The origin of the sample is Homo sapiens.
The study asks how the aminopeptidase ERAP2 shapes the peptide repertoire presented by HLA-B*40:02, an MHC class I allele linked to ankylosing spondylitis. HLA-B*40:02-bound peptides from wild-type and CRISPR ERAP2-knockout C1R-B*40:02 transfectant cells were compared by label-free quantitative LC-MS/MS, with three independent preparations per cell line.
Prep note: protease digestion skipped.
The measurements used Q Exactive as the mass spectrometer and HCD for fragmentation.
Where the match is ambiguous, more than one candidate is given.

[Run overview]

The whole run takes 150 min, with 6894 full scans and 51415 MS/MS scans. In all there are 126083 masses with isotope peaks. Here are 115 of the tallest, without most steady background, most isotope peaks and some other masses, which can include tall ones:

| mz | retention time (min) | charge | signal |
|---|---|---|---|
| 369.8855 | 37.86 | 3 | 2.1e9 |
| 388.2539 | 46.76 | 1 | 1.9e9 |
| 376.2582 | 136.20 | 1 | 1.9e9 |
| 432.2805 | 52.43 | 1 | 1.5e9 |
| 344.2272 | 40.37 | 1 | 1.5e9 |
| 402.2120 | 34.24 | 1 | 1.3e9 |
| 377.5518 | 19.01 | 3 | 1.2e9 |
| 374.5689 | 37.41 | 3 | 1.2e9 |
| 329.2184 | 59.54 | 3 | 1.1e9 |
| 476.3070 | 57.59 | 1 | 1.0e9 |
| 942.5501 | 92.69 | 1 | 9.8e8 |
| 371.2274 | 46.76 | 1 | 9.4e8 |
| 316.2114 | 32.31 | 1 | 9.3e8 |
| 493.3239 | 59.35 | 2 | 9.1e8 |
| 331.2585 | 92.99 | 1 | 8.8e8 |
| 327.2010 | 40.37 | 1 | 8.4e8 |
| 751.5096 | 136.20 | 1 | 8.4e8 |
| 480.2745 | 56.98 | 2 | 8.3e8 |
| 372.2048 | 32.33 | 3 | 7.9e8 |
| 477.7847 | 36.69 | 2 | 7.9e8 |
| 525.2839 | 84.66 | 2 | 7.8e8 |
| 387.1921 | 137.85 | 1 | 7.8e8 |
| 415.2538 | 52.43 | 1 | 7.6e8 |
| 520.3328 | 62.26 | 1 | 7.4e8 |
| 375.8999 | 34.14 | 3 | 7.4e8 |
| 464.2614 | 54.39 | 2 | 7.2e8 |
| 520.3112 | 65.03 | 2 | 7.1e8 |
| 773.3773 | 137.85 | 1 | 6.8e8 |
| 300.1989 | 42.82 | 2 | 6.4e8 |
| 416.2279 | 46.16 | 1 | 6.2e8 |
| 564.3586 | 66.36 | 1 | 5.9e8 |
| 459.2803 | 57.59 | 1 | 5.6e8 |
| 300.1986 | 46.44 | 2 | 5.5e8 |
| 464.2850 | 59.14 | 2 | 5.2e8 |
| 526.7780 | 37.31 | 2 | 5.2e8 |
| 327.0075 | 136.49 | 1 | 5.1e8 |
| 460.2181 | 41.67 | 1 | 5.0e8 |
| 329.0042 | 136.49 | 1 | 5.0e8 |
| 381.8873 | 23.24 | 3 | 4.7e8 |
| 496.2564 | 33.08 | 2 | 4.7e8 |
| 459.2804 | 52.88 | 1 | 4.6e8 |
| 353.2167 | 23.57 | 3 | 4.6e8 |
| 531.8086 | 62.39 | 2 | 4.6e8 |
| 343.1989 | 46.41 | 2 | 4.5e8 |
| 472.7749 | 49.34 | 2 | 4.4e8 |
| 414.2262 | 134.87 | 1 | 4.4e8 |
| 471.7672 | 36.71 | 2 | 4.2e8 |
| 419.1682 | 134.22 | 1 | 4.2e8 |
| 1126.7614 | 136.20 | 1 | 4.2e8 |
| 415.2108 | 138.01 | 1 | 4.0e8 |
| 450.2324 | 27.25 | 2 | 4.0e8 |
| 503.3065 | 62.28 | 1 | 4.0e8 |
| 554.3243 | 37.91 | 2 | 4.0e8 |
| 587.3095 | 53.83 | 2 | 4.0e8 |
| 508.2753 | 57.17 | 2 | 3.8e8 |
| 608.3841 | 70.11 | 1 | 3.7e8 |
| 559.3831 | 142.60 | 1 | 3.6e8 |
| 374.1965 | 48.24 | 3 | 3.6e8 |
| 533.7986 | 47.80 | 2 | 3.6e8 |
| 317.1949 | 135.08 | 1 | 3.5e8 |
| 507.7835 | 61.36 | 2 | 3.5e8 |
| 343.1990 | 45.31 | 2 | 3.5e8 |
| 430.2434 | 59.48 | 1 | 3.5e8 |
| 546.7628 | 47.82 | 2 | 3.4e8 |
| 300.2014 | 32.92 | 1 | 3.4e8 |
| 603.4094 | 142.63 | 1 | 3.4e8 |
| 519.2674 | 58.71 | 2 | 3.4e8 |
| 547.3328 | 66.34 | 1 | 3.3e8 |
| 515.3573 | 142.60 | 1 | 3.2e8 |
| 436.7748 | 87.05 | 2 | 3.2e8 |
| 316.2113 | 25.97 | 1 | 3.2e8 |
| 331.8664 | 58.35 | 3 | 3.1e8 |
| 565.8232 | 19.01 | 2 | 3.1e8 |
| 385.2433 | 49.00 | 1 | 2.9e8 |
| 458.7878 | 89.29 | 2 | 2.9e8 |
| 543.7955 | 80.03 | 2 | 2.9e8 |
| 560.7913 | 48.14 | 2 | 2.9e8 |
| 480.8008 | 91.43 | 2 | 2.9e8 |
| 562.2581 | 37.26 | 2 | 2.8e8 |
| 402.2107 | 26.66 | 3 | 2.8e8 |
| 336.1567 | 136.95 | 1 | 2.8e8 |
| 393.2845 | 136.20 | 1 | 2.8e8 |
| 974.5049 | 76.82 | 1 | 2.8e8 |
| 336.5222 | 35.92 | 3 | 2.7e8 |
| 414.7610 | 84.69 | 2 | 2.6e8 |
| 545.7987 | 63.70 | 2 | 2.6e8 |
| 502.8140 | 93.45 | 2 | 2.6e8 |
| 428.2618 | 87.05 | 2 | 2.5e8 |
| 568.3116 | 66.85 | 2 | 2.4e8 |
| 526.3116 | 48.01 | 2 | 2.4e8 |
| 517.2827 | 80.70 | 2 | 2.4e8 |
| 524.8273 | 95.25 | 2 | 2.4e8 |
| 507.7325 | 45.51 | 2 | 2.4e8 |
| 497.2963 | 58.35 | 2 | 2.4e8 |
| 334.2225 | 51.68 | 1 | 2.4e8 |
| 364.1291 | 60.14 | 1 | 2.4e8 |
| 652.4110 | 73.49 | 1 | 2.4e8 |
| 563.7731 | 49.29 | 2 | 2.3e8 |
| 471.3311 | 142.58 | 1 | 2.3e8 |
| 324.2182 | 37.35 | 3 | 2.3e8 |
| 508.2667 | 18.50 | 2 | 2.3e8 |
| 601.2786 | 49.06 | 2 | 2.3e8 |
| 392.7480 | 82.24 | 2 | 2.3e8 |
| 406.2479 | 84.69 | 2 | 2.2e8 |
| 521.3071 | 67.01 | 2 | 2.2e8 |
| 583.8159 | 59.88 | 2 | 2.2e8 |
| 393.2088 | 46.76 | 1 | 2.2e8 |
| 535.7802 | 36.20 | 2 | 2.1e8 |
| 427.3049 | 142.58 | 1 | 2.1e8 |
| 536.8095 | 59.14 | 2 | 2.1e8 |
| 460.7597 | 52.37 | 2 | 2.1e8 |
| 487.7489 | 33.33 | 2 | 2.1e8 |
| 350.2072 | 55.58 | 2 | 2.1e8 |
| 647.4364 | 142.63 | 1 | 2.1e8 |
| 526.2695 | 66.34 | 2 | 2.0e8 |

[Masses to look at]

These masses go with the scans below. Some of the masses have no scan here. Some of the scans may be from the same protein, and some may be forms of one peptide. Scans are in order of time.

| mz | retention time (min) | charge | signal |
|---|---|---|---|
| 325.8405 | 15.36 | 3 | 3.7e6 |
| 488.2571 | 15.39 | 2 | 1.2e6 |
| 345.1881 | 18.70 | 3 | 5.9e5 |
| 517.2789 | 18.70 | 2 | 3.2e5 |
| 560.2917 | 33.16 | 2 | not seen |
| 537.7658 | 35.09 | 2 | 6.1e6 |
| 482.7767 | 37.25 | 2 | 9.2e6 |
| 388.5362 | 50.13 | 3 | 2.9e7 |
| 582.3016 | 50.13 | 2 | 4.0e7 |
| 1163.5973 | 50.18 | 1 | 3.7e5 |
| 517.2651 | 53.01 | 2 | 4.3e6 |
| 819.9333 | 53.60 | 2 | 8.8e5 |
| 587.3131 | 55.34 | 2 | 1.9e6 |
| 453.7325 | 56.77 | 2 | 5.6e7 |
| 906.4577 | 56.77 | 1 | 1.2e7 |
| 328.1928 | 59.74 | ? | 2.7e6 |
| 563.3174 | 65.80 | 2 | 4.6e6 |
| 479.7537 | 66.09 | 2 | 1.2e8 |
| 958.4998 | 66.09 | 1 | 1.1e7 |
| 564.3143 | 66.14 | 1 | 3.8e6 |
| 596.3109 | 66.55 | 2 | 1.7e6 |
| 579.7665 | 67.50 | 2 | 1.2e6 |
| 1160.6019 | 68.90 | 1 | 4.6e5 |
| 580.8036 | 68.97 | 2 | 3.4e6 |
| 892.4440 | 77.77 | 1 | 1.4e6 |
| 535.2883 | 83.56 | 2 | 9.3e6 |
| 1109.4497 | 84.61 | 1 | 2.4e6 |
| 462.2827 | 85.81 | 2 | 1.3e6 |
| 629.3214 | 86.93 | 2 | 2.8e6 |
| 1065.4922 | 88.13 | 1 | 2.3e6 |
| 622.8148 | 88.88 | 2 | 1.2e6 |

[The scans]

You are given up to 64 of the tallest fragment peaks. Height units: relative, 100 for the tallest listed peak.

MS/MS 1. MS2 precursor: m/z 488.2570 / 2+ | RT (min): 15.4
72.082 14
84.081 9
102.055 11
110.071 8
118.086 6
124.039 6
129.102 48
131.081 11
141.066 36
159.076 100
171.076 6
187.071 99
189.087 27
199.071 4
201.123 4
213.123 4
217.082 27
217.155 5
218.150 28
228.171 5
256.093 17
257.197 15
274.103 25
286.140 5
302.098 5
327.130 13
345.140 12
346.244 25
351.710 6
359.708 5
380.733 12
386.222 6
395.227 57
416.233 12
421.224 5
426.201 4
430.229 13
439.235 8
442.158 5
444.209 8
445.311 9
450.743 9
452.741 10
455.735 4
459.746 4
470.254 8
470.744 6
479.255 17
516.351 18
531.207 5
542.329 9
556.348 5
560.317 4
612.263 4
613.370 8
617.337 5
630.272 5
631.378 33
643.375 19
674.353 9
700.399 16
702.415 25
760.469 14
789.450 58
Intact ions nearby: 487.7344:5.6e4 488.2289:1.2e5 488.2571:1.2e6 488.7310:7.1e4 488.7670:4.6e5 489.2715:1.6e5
Putative peptide: GESADAVKKA
Confidence: 99%
Lower-ranked matches: none found
Matched peaks: Imm-V at 72.082, Imm-K-NH3 at 84.081, Imm-E at 102.055, a2 at 159.076, b2 at 187.071, int. ES-CO at 189.087, int. ES-H2O at 199.071, y2-NH3 at 201.123, int. ES at 217.082, y2 at 218.150, int. VK at 228.171, b3-H2O at 256.093, int. KK at 257.197, b3 at 274.103, int. DAV at 286.140, b4-H2O at 327.130, b4 at 345.140, y3 at 346.244, y7++ at 351.710, y8-H2O++ at 386.222, y8++ at 395.227, b5-H2O at 442.158, y4 at 445.311, y9-H2O++ at 450.743, y9++ at 459.746, parent-H2O++ at 479.255, y5 at 516.351, b6 at 531.207, b7-H2O at 612.263, y6-H2O at 613.370, b7 at 630.272, y6 at 631.378, y7 at 702.415, y8 at 789.450

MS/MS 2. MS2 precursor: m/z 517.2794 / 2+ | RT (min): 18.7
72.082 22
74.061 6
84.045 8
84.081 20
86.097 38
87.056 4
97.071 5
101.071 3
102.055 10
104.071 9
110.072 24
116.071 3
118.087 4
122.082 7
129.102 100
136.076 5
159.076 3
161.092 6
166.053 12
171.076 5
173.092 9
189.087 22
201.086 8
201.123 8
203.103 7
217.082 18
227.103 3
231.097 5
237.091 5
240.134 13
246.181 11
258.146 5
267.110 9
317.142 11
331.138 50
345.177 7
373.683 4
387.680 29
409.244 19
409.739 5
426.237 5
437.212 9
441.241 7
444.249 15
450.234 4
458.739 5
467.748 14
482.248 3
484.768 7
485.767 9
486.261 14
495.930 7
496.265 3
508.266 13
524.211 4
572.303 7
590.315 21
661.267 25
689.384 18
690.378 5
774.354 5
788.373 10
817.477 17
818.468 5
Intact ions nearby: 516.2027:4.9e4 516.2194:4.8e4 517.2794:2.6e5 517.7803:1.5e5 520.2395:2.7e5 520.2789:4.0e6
Putative peptide: SEKVSQEKV
Confidence: 99%
Lower-ranked matches: none found
Matched peaks: Imm-V at 72.082, Imm-E-H2O at 84.045, Imm-K-NH3 at 84.081, Imm-Q at 101.071, Imm-E at 102.055, y1 at 118.087, a2 at 189.087, b2 at 217.082, y2 at 246.181, b3 at 345.177, y7++ at 409.244, b4-H2O at 426.237, b4 at 444.249, b8-NH3++ at 450.234, b8++ at 458.739, y4-NH3 at 486.261, y5-H2O at 572.303, y5 at 590.315, y6 at 689.384, b7 at 788.373, y7 at 817.477

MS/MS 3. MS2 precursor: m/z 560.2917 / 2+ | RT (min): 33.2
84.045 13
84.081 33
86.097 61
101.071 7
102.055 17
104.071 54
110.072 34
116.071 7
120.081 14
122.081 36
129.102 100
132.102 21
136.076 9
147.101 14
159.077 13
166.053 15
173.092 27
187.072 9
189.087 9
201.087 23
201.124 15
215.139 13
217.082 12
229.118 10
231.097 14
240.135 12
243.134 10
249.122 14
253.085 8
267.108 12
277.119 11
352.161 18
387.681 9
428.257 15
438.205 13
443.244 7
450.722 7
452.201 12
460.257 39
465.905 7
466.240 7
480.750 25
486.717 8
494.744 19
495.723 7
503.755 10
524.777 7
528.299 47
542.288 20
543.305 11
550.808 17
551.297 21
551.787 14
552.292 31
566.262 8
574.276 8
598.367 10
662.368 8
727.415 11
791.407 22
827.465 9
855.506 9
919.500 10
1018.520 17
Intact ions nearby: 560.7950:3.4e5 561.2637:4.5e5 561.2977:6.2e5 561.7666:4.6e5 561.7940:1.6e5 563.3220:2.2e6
Putative peptide: AEKEM[+15.9949]RNLI
Confidence: 90%
Lower-ranked matches: none found
Matched peaks: Imm-E-H2O at 84.045, Imm-K-NH3 at 84.081, Imm-L/I at 86.097, Imm-E at 102.055, y1 at 132.102, a2 at 173.092, b2 at 201.087, y7-CH4SO++ at 428.257, b7++ at 438.205, y7++ at 460.257, b8++ at 494.744, y8++ at 524.777, parent-CH4SO++ at 528.299, parent-H2O++ at 551.297, parent-NH3++ at 551.787, y5-CH4SO at 598.367, y5 at 662.368, y6-CH4SO at 727.415, y6 at 791.407, y7-CH4SO at 855.506, y7 at 919.500

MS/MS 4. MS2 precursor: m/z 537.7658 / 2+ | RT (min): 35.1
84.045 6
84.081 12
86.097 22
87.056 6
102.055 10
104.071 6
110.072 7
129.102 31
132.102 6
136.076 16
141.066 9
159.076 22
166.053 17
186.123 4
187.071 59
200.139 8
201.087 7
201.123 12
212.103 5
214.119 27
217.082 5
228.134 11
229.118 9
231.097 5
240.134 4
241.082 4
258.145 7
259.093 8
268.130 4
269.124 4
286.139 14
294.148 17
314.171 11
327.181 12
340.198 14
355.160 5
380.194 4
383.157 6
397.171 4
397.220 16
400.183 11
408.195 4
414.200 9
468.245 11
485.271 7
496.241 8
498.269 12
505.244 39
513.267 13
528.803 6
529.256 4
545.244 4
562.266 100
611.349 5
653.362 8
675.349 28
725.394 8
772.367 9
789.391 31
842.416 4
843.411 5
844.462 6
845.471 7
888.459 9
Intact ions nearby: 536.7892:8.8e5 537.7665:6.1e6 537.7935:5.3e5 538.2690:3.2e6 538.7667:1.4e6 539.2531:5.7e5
Putative peptide: GEVNLGPNKM[+15.9949]
Confidence: 99%
Lower-ranked matches: none found
Matched peaks: Imm-E-H2O at 84.045, Imm-K-NH3 at 84.081, Imm-L/I at 86.097, Imm-N at 87.056, Imm-E at 102.055, a2 at 159.076, y1 at 166.053, int. VN-CO at 186.123, b2 at 187.071, int. NL-CO at 200.139, int. EV-CO at 201.123, int. PN at 212.103, int. VN at 214.119, int. NL at 228.134, int. EV at 229.118, a3 at 258.145, b3-H2O at 268.130, int. GPN at 269.124, b3 at 286.139, y2 at 294.148, int. PNK at 340.198, b4-NH3 at 383.157, int. GPNK at 397.220, b4 at 400.183, y3 at 408.195, a5 at 485.271, b5-NH3 at 496.241, y5-CH4SO at 498.269, y4 at 505.244, b5 at 513.267, parent-NH3++ at 529.256, y5-NH3 at 545.244, y5 at 562.266, y6-CH4SO at 611.349, y6 at 675.349, y7-CH4SO at 725.394, y7-NH3 at 772.367, y7 at 789.391, y8 at 888.459

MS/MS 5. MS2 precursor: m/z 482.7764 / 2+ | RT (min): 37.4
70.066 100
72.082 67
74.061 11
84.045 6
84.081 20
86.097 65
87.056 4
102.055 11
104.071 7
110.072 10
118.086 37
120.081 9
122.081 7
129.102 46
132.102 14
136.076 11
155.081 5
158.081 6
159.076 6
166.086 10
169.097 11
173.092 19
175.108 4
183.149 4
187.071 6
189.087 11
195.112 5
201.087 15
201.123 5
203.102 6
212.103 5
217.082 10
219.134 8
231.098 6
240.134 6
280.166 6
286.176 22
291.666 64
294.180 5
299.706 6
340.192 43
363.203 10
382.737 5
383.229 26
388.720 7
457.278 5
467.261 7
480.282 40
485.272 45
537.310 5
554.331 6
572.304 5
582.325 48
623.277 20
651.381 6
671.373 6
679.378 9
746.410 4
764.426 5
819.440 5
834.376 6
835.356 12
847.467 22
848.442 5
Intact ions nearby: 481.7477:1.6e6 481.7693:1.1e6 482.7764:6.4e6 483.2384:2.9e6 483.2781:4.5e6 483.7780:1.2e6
Putative peptide: KEQVPPPAV
Confidence: 99%
Lower-ranked matches: none found
Matched peaks: Imm-P at 70.066, Imm-V at 72.082, Imm-E-H2O at 84.045, Imm-K-NH3 at 84.081, Imm-E at 102.055, y1 at 118.086, int. PA at 169.097, int. PP at 195.112, b2-H2O at 240.134, y3 at 286.176, b5++ at 291.666, int. VPP at 294.180, b6++ at 340.192, int. PPPA at 363.203, y4 at 383.229, b7++ at 388.720, a4 at 457.278, b4-H2O at 467.261, y5 at 480.282, b4 at 485.272, a5 at 554.331, b5 at 582.325, a6 at 651.381, b6 at 679.378, b8 at 847.467

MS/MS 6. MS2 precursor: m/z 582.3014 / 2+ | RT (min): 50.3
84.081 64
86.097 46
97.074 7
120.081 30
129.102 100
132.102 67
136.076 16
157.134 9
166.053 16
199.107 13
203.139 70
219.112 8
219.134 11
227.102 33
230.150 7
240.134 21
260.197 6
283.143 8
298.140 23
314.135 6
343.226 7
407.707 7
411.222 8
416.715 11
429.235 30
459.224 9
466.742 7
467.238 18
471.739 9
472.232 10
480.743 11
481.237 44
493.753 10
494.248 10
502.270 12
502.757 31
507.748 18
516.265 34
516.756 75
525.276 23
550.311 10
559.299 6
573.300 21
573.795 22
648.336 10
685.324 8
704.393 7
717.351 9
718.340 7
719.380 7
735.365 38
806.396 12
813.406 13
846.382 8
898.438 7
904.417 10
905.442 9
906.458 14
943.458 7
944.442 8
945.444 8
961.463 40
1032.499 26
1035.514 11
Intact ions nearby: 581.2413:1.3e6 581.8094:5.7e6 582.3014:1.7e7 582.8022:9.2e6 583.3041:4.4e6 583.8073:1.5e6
Putative peptide: KEKDFSPEAL
Confidence: 99%
Lower-ranked matches: none found
Matched peaks: Imm-K-NH3 at 84.081, Imm-L/I at 86.097, Imm-F at 120.081, y1 at 132.102, int. PE-CO at 199.107, y2 at 203.139, int. PE at 227.102, a2 at 230.150, b2-H2O at 240.134, int. PEA at 298.140, int. SPE at 314.135, b7-H2O++ at 407.707, y4-H2O at 411.222, b7++ at 416.715, y4 at 429.235, b8-H2O++ at 472.232, b8++ at 481.237, b9-H2O++ at 507.748, y5 at 516.265, b9++ at 516.756, parent-H2O++ at 573.300, b5 at 648.336, b6-H2O at 717.351, b6-NH3 at 718.340, b6 at 735.365, y8 at 906.458, b8-H2O at 943.458, b8-NH3 at 944.442, b8-NH3 iso1 at 945.444, b8 at 961.463, b9 at 1032.499

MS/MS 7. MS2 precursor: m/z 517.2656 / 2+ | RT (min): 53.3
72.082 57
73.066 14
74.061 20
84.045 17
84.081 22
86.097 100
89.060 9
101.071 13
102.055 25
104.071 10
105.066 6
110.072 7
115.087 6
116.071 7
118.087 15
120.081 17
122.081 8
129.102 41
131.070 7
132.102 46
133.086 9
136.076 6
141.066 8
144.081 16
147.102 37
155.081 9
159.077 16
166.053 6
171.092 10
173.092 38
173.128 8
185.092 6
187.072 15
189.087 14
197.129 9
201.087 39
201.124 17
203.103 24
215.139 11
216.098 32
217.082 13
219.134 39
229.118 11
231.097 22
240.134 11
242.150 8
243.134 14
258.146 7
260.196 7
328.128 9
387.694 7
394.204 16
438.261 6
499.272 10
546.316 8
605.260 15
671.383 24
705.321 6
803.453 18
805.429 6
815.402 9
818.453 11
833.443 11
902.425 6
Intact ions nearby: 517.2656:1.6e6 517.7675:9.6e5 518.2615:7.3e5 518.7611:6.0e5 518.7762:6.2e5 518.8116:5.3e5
Putative peptide: AEEKM[+15.9949]PLSL
Confidence: 99%
Lower-ranked matches: none found
Matched peaks: Imm-E-H2O at 84.045, Imm-K-NH3 at 84.081, Imm-L/I at 86.097, Imm-E at 102.055, y1 at 132.102, a2 at 173.092, b2 at 201.087, y2-H2O at 201.124, y2 at 219.134, b5 at 605.260, b7 at 815.402, y7 at 833.443, b8 at 902.425

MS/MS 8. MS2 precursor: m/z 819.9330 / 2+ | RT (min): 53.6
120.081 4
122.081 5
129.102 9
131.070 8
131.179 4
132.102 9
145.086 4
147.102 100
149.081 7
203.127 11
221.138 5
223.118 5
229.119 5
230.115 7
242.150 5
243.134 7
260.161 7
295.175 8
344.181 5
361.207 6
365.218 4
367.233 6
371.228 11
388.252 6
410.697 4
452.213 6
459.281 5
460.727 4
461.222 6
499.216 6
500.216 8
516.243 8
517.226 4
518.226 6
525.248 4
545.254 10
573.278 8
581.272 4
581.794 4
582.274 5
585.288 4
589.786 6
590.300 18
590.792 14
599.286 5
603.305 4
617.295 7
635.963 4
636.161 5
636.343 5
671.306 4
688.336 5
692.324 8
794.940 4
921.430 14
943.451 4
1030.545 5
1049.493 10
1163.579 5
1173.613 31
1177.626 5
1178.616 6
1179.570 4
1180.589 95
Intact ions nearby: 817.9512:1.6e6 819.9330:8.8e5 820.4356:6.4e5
Putative peptide: no reliable match

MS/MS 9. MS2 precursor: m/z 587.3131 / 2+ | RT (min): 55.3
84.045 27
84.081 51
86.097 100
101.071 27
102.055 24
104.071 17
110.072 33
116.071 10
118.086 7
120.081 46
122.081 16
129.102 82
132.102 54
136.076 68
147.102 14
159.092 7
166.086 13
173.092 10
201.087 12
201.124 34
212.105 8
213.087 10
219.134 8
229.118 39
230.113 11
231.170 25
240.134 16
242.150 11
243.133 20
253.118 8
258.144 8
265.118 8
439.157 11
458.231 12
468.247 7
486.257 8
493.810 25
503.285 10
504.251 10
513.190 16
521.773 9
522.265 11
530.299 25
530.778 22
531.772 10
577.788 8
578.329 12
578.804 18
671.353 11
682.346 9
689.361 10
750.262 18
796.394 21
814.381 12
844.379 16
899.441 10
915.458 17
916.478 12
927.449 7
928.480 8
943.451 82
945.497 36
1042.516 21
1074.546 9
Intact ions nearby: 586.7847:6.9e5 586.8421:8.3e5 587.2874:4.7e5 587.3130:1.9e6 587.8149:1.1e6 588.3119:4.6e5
Putative peptide: KENLWKENL
Confidence: 90%
Lower-ranked matches: none found
Matched peaks: Imm-E-H2O at 84.045, Imm-K-NH3 at 84.081, Imm-L/I at 86.097, Imm-E at 102.055, y1 at 132.102, Imm-W at 159.092, y2-NH3 at 229.118, b2-H2O at 240.134, b2 at 258.144, b4-NH3 at 468.247, y4-NH3 at 486.257, y4 at 503.285, b8++ at 521.773, parent-NH3++ at 578.804, b5 at 671.353, y5 at 689.361, y7 at 916.478, b7 at 928.480, b8 at 1042.516

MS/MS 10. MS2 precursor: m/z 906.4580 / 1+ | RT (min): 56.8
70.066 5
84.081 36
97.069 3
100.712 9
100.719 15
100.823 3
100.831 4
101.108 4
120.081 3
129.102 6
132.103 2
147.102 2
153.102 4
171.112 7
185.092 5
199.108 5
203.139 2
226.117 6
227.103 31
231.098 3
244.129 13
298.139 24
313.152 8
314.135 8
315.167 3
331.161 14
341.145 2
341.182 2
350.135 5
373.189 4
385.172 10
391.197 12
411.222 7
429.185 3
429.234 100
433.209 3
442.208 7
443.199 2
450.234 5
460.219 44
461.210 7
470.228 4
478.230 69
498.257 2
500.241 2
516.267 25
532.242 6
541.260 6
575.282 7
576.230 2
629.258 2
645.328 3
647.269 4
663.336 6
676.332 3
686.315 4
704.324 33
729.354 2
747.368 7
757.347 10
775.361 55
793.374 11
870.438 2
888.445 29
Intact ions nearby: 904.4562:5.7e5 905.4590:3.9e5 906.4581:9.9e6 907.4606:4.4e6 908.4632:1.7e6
Relative to scan 6, the neutral mass is about 257.14 Da lighter. The peaks in common include that scan's y1, y2, y4 and y5. Shifted by that mass: scan 6's b5 to 391.197 (b3 here), b6 to 478.230 (b4 here), b8 to 704.324 (b6 here), b9 to 775.361 (b7 here).
Putative peptide: KDFSPEAL
Confidence: 99%
Lower-ranked matches: none found
Matched peaks: Imm-P at 70.066, Imm-K-NH3 at 84.081, a1 at 101.108, Imm-F at 120.081, y1 at 132.103, int. SP at 185.092, int. PE-CO at 199.108, y2 at 203.139, int. PE at 227.103, b2 at 244.129, int. PEA at 298.139, int. SPE at 314.135, int. DFS at 350.135, int. SPEA at 385.172, b3 at 391.197, y4-H2O at 411.222, y4 at 429.234, a4 at 450.234, b4-H2O at 460.219, b4 at 478.230, y5-H2O at 498.257, y5 at 516.267, b5 at 575.282, y6-H2O at 645.328, y6 at 663.336, a6 at 676.332, b6-H2O at 686.315, b6 at 704.324, a7 at 747.368, b7-H2O at 757.347, b7 at 775.361, parent-H2O at 888.445

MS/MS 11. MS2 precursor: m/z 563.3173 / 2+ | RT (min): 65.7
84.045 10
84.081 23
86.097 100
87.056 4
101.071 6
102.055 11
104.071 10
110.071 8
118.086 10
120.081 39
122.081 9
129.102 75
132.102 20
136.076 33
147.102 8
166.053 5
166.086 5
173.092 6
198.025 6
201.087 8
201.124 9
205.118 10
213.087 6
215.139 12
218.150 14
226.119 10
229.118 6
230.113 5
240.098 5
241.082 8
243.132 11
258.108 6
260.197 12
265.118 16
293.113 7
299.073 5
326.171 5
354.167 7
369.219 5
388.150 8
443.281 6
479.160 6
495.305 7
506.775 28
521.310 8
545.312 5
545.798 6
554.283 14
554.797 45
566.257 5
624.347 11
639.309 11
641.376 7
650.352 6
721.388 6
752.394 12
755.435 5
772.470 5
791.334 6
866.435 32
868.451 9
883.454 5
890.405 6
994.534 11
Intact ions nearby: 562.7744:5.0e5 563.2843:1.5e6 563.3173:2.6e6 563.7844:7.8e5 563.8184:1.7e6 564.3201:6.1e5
Putative peptide: [-17.0265]-QEIERLNKL
Confidence: 99%
Lower-ranked matches: none found
Matched peaks: a1 at 84.045, Imm-K-NH3 at 84.081, Imm-L/I at 86.097, Imm-N at 87.056, Imm-Q at 101.071, Imm-E at 102.055, y1 at 132.102, a2 at 213.087, b2 at 241.082, y2 at 260.197, a3 at 326.171, b3 at 354.167, y7++ at 443.281, b5 at 639.309, b6 at 752.394, y6-NH3 at 755.435, y6 at 772.470, b7 at 866.435, b8 at 994.534

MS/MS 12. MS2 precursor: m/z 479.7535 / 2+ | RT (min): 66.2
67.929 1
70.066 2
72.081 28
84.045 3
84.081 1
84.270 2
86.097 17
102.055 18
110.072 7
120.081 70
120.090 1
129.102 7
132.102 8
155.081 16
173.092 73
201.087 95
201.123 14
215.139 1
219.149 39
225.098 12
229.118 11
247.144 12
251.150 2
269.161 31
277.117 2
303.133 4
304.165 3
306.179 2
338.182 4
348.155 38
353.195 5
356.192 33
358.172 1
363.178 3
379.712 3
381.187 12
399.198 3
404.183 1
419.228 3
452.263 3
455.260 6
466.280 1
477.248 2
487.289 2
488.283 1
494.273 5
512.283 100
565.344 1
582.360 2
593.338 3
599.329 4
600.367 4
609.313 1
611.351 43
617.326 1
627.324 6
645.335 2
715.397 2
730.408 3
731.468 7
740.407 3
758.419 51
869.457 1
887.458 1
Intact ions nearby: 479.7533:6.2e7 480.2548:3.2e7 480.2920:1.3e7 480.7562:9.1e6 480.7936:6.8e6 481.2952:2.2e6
Putative peptide: AEFVGVSHL
Confidence: 99%
Lower-ranked matches: none found
Matched peaks: Imm-V at 72.081, Imm-E-H2O at 84.045, Imm-L/I at 86.097, Imm-E at 102.055, Imm-H at 110.072, Imm-F at 120.081, y1 at 132.102, a2 at 173.092, b2 at 201.087, int. FV-CO at 219.149, int. SH at 225.098, int. FV at 247.144, y2-H2O at 251.150, y2 at 269.161, int. EF at 277.117, int. FVG at 304.165, y6++ at 306.179, y3-H2O at 338.182, b3 at 348.155, y3 at 356.192, y7++ at 379.712, int. GVSH at 381.187, y4 at 455.260, y5-H2O at 494.273, y5 at 512.283, y6-H2O at 593.338, y6 at 611.351, y7-H2O at 740.407, y7 at 758.419, y8-H2O at 869.457, y8 at 887.458

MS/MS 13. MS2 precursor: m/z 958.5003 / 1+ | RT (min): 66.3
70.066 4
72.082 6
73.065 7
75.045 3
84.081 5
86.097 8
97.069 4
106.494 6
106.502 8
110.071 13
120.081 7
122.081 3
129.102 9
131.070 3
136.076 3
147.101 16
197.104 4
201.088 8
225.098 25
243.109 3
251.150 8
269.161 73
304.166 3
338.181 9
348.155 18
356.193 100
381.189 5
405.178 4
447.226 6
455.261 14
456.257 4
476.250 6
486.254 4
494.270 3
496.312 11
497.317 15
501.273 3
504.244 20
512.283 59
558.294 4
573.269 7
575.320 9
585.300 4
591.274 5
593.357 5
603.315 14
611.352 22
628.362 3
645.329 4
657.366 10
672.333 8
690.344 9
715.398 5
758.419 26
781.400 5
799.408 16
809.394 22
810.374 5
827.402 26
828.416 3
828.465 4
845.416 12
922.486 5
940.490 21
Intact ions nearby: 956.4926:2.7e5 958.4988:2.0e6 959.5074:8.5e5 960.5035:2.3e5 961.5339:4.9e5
Same neutral mass as scan 12, in a different charge state and at about the same time. Shared peaks include that scan's b2, b3, y2, y3, y4, y5, y6 and y7.
Putative peptide: AEFVGVSHL
Confidence: 99%
Lower-ranked matches: none found
Matched peaks: Imm-V at 72.082, Imm-L/I at 86.097, Imm-H at 110.071, Imm-F at 120.081, int. SH-CO at 197.104, b2 at 201.088, int. SH at 225.098, y2-H2O at 251.150, y2 at 269.161, int. FVG at 304.166, y3-H2O at 338.181, b3 at 348.155, y3 at 356.193, int. GVSH at 381.189, b4 at 447.226, y4 at 455.261, a5 at 476.250, y5-H2O at 494.270, b5 at 504.244, y5 at 512.283, a6 at 575.320, b6-H2O at 585.300, b6 at 603.315, y6 at 611.352, b7-H2O at 672.333, b7 at 690.344, y7 at 758.419, a8 at 799.408, b8-H2O at 809.394, b8 at 827.402, parent-H2O at 940.490

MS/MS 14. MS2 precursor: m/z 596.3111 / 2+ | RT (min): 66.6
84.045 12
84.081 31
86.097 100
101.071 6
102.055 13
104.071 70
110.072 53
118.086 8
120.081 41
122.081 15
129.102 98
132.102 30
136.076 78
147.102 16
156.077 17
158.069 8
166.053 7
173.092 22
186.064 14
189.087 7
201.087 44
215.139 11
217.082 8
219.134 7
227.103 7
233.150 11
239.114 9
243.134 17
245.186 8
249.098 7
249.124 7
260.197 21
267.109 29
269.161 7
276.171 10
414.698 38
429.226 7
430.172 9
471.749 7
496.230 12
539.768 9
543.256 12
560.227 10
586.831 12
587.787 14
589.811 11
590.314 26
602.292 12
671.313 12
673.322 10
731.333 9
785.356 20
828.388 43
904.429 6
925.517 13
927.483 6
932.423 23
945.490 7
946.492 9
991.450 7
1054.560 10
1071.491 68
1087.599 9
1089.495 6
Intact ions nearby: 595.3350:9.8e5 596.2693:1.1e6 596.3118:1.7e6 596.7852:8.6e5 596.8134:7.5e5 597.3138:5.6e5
Putative peptide: HEYIQNFKI
Confidence: 99%
Lower-ranked matches: none found
Matched peaks: Imm-E-H2O at 84.045, Imm-K-NH3 at 84.081, Imm-L/I at 86.097, Imm-Q at 101.071, Imm-E at 102.055, Imm-H at 110.072, Imm-F at 120.081, y1 at 132.102, Imm-Y at 136.076, a2 at 239.114, b2-H2O at 249.098, y2 at 260.197, b2 at 267.109, b3 at 430.172, b4 at 543.256, b5 at 671.313, b6 at 785.356, a7 at 904.429, y7 at 925.517, b7 at 932.423, y8 at 1054.560

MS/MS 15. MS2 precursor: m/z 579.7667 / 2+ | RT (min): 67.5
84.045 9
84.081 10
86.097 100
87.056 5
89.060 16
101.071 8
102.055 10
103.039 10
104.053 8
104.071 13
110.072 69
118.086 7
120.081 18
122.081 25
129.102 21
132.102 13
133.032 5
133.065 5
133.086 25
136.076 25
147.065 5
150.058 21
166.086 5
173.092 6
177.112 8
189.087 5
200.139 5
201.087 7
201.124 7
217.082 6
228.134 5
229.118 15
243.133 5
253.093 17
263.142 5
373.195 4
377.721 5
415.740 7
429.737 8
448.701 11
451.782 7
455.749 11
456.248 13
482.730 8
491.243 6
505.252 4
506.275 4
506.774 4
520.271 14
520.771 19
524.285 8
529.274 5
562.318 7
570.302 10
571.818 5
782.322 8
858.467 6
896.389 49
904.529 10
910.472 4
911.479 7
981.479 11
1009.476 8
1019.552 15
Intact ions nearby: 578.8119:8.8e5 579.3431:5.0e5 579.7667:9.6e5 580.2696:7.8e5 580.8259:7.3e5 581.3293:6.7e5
Putative peptide: YERGFENIM
Confidence: 65%
Lower-ranked matches: none found
Matched peaks: Imm-E-H2O at 84.045, Imm-L/I at 86.097, Imm-N at 87.056, Imm-E at 102.055, Imm-M at 104.053, Imm-F at 120.081, Imm-Y at 136.076, y1 at 150.058, y2 at 263.142, b7++ at 448.701, b7 at 896.389, a8 at 981.479, b8 at 1009.476

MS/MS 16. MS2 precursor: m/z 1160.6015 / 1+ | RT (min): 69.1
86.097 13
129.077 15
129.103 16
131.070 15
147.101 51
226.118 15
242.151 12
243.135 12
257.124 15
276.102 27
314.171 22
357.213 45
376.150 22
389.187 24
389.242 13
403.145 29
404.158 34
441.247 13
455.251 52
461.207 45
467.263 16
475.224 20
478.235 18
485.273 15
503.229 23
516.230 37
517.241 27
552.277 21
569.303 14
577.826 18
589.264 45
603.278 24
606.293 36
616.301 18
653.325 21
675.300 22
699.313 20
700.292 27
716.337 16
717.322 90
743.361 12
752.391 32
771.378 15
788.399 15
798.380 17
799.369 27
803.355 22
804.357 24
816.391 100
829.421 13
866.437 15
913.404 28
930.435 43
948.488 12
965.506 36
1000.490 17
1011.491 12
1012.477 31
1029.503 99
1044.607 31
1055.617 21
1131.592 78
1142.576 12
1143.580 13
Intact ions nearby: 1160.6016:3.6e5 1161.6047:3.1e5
Putative peptide: AELM[+15.9949]QQVNVL
Confidence: 99%
Lower-ranked matches: none found
Matched peaks: Imm-L/I at 86.097, b3 at 314.171, int. LM[+15.9949]Q at 389.187, int. M[+15.9949]QQ at 404.158, int. QVNV at 441.247, b4 at 461.207, int. M[+15.9949]QQV at 503.229, int. LM[+15.9949]QQ at 517.241, b5 at 589.264, b6-CH4SO at 653.325, b6-H2O at 699.313, b6-NH3 at 700.292, b6 at 717.322, b7-CH4SO at 752.391, a7 at 788.399, b7-H2O at 798.380, b7-NH3 at 799.369, b7 at 816.391, b8-CH4SO at 866.437, b8-NH3 at 913.404, b8 at 930.435, b9-CH4SO at 965.506, b9-H2O at 1011.491, b9-NH3 at 1012.477, b9 at 1029.503, parent-NH3 at 1143.580
Likely also present: AEPDYVQPQL (1+, m/z 1159.56): y3 at 357.213, y4 at 485.273, b6 at 675.300, b7 at 803.355

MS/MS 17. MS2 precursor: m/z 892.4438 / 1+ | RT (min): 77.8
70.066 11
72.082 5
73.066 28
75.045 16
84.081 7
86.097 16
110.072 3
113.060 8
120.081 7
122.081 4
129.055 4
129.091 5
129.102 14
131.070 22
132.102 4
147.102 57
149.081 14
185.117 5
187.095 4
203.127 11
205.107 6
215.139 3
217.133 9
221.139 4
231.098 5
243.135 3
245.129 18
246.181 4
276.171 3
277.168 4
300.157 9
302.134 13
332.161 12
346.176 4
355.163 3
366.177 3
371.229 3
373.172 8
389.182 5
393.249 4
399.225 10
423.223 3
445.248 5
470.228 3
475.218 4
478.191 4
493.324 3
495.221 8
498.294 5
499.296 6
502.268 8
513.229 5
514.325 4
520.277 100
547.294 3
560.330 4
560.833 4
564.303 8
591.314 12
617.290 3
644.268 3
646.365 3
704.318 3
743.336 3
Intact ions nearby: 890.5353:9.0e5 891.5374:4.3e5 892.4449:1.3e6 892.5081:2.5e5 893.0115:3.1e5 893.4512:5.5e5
Putative peptide: TEAAMEKL
Confidence: 95%
Lower-ranked matches: none found
Matched peaks: Imm-K-NH3 at 84.081, Imm-L/I at 86.097, y1 at 132.102, b2 at 231.098, b3 at 302.134, b4-H2O at 355.163, y3-H2O at 371.229, b4 at 373.172, int. MEK at 389.182, y4-H2O at 502.268, y4 at 520.277, y5 at 591.314, b7-H2O at 743.336

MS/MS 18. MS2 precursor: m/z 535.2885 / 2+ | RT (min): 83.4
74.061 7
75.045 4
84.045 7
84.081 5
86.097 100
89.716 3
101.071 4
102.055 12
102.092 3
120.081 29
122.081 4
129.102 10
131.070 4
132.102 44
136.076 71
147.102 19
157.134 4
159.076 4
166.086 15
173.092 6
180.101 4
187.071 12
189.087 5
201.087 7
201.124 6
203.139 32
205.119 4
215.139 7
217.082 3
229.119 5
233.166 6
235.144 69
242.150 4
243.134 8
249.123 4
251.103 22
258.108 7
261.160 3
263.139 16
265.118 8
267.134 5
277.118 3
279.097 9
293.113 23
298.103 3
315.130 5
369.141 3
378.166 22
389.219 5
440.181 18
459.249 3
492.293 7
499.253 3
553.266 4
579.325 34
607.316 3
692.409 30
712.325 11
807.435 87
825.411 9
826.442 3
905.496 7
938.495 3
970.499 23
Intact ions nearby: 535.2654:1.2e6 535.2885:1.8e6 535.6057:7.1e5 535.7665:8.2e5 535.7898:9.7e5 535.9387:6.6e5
Putative peptide: VYDLSIRGF
Confidence: 98%
Lower-ranked matches: none found
Matched peaks: Imm-L/I at 86.097, Imm-F at 120.081, Imm-Y at 136.076, y1 at 166.086, int. LS at 201.124, int. DL at 229.119, a2 at 235.144, int. YD-CO at 251.103, b2 at 263.139, int. YD at 279.097, b3 at 378.166, y4 at 492.293, y5 at 579.325, y6 at 692.409, y7 at 807.435, y8 at 970.499

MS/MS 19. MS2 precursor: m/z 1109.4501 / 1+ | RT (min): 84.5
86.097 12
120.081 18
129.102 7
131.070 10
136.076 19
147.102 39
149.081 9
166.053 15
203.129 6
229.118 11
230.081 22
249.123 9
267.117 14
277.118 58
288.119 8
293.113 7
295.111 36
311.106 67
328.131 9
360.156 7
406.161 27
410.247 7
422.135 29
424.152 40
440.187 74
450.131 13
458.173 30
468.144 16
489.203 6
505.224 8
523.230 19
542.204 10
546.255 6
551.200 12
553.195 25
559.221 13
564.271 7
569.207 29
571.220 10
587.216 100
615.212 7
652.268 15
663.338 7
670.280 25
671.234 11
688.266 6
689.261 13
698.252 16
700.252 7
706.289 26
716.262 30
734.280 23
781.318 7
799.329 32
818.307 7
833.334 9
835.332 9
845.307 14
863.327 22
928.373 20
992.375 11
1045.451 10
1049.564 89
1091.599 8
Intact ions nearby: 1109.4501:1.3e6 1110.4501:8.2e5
Putative peptide: FEYM[+15.9949]FEEV
Confidence: 99%
Lower-ranked matches: none found
Matched peaks: Imm-F at 120.081, Imm-Y at 136.076, y2-H2O at 229.118, a2 at 249.123, b2 at 277.118, int. FEE at 406.161, int. M[+15.9949]FE at 424.152, b3 at 440.187, int. YM[+15.9949]F at 458.173, y4-H2O at 505.224, y4 at 523.230, int. M[+15.9949]FEE at 553.195, a4 at 559.221, b4-H2O at 569.207, b4 at 587.216, y5-H2O at 652.268, y5 at 670.280, a5 at 706.289, b5-H2O at 716.262, b5 at 734.280, b6-CH4SO at 799.329, y6 at 833.334, a6 at 835.332, b6-H2O at 845.307, b6 at 863.327, b7-CH4SO at 928.373, b7 at 992.375, parent-CH4SO at 1045.451

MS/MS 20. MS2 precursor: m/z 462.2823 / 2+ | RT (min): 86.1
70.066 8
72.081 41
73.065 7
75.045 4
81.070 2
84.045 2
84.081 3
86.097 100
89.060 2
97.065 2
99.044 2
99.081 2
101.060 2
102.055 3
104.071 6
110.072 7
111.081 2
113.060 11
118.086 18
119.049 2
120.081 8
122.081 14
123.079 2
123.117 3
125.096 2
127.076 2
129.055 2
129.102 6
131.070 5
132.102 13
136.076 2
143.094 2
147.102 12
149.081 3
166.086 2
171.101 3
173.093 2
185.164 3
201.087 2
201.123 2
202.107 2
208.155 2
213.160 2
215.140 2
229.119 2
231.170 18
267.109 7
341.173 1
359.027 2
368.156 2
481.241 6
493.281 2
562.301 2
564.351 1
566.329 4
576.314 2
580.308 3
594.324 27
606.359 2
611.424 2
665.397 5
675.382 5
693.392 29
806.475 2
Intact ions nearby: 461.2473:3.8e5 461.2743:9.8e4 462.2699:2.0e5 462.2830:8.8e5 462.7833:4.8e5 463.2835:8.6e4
Putative peptide: HETLLVLV
Confidence: 99%
Lower-ranked matches: none found
Matched peaks: Imm-V at 72.081, Imm-E-H2O at 84.045, Imm-L/I at 86.097, Imm-E at 102.055, Imm-H at 110.072, y1 at 118.086, y2-H2O at 213.160, int. TL at 215.140, y2 at 231.170, b2 at 267.109, b3 at 368.156, b4 at 481.241, a5 at 566.329, b5-H2O at 576.314, b5 at 594.324, a6 at 665.397, b6-H2O at 675.382, b6 at 693.392, b7 at 806.475

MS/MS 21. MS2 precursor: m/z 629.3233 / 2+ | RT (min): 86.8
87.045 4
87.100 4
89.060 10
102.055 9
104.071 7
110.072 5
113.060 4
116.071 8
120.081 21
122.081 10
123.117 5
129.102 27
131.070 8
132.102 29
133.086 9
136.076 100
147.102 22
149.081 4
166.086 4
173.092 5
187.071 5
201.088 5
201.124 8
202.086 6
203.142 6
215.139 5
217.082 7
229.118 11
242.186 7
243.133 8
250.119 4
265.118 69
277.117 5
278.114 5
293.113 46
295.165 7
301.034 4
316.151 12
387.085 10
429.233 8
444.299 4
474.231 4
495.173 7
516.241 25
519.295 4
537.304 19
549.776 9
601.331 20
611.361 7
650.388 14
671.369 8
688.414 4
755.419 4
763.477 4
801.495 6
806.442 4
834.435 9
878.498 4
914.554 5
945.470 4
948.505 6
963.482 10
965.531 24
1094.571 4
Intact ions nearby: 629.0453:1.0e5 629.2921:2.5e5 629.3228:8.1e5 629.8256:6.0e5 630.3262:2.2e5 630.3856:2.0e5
Putative peptide: YESDILKNYL
Confidence: 99%
Lower-ranked matches: none found
Matched peaks: Imm-E at 102.055, y1 at 132.102, Imm-Y at 136.076, int. DI-CO at 201.124, int. ES at 217.082, int. DI at 229.118, int. LK at 242.186, int. NY-CO at 250.119, a2 at 265.118, int. NY at 278.114, b2 at 293.113, y2 at 295.165, int. SDI at 316.151, int. SDIL at 429.233, b4 at 495.173, y4-H2O at 519.295, y4 at 537.304, y5 at 650.388, y6 at 763.477, y7 at 878.498, b8-H2O at 945.470, y8-NH3 at 948.505, b8 at 963.482, y8 at 965.531, y9 at 1094.571

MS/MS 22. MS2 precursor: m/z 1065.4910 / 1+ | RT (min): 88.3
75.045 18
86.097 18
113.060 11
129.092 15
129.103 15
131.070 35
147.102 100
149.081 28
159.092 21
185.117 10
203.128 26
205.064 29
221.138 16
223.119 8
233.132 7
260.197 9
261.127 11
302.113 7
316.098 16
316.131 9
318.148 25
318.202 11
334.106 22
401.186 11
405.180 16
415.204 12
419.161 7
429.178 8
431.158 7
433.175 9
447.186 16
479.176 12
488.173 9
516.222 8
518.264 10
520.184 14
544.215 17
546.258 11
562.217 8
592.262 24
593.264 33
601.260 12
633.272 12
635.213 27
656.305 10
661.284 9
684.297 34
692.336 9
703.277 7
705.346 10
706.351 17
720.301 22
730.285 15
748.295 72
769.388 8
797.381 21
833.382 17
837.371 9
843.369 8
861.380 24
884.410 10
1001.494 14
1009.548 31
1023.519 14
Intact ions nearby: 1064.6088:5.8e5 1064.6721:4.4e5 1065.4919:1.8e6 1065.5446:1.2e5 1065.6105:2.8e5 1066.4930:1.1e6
Putative peptide: IDWEGM[+15.9949]ISV
Confidence: 99%
Lower-ranked matches: none found
Matched peaks: Imm-L/I at 86.097, Imm-W at 159.092, y3 at 318.202, b5 at 601.260, b6-CH4SO at 684.297, a6 at 720.301, b6-H2O at 730.285, b6 at 748.295, b7-CH4SO at 797.381, a7 at 833.382, b7-H2O at 843.369, b7 at 861.380, b8-CH4SO at 884.410, parent-CH4SO at 1001.494

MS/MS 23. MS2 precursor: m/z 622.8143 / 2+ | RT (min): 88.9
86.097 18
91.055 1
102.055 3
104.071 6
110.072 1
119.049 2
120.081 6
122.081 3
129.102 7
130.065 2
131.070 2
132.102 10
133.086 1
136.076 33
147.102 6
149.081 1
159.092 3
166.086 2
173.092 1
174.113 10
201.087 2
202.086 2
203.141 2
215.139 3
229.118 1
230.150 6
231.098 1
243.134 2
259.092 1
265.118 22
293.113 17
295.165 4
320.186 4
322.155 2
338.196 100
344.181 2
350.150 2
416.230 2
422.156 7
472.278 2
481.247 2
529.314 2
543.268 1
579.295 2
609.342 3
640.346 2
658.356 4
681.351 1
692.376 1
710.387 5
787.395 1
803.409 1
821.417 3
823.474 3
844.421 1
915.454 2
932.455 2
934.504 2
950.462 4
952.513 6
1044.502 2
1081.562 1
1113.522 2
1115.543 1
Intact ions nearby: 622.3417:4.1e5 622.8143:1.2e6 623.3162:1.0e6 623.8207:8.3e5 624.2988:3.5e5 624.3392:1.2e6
Putative peptide: YEEITKWYL
Confidence: 99%
Lower-ranked matches: none found
Matched peaks: Imm-L/I at 86.097, Imm-E at 102.055, y1 at 132.102, Imm-Y at 136.076, Imm-W at 159.092, int. IT at 215.139, int. TK at 230.150, int. EE-CO at 231.098, int. EI at 243.134, int. EE at 259.092, a2 at 265.118, b2 at 293.113, y2 at 295.165, int. WY-CO at 322.155, int. EIT at 344.181, int. WY at 350.150, int. TKW at 416.230, b3 at 422.156, int. EITK at 472.278, y3 at 481.247, int. ITKW at 529.314, int. TKWY at 579.295, y4 at 609.342, y5-H2O at 692.376, y5 at 710.387, y6 at 823.474, b7-H2O at 932.455, y7-H2O at 934.504, b7 at 950.462, y7 at 952.513, y8 at 1081.562, b8 at 1113.522

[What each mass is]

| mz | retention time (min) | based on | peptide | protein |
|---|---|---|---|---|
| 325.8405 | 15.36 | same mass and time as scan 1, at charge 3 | GESADAVKKA | FXR1 |
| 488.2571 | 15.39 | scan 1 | GESADAVKKA | FXR1 |
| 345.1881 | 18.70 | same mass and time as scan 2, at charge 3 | SEKVSQEKV | ENTPD1 |
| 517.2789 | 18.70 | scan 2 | SEKVSQEKV | ENTPD1 |
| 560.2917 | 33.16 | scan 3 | AEKEM[+15.9949]RNLI | RIOK1 |
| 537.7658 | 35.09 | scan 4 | GEVNLGPNKM[+15.9949] | RILPL2 |
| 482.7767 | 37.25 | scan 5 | KEQVPPPAV | TMEM214 |
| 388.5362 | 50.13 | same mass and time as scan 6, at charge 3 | KEKDFSPEAL | EIF3H |
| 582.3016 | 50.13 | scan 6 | KEKDFSPEAL | EIF3H |
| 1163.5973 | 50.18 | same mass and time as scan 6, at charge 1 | KEKDFSPEAL | EIF3H |
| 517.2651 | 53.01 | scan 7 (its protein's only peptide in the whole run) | AEEKM[+15.9949]PLSL | RIPOR2 (rests on one peptide) |
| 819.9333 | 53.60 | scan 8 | unknown | - |
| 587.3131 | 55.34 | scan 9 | KENLWKENL | ITSN2 |
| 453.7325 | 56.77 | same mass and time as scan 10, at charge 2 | KDFSPEAL | EIF3H |
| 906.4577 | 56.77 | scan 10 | KDFSPEAL | EIF3H |
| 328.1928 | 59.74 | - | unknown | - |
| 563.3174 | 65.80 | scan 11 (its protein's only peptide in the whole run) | [-17.0265]-QEIERLNKL | HVCN1 (rests on one peptide) |
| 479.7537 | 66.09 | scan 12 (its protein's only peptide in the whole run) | AEFVGVSHL | NOB1 (rests on one peptide) |
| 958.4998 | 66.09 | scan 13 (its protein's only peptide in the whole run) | AEFVGVSHL | NOB1 (rests on one peptide) |
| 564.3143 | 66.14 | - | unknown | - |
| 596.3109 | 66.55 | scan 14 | HEYIQNFKI | MAPRE1 |
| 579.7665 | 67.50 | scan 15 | YERGFENIM (uncertain) | TMEM214, if the peptide is right |
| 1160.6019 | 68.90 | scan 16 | AELM[+15.9949]QQVNVL | MAPRE1 |
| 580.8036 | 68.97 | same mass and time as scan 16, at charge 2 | AELM[+15.9949]QQVNVL | MAPRE1 |
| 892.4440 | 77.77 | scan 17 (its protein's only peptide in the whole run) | TEAAMEKL | RIC3 (rests on one peptide) |
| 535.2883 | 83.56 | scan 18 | VYDLSIRGF | TSN |
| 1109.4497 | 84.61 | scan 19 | FEYM[+15.9949]FEEV | EIF3H |
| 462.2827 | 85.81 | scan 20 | HETLLVLV | ADCY3 |
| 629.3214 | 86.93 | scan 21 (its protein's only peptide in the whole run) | YESDILKNYL | CHFR (rests on one peptide) |
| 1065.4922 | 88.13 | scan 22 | IDWEGM[+15.9949]ISV | TFIP11 |
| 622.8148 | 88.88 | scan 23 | YEEITKWYL | TFIP11 |

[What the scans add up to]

- Scans 6, 10 and 19: 3 peptides of Eukaryotic translation initiation factor 3 subunit H (EIF3H, O15372). These scans cover residues 178-187 and 194-201 of its 352 residues.
- Scans 14 and 16: 2 peptides of Microtubule-associated protein RP/EB family member 1 (MAPRE1, Q15691). These scans cover residues 69-77 and 194-203 of its 268 residues.
- Scans 22 and 23: 2 peptides of Tuftelin-interacting protein 11 (TFIP11, Q9UBB9). These scans cover residues 639-647 and 676-684 of its 837 residues.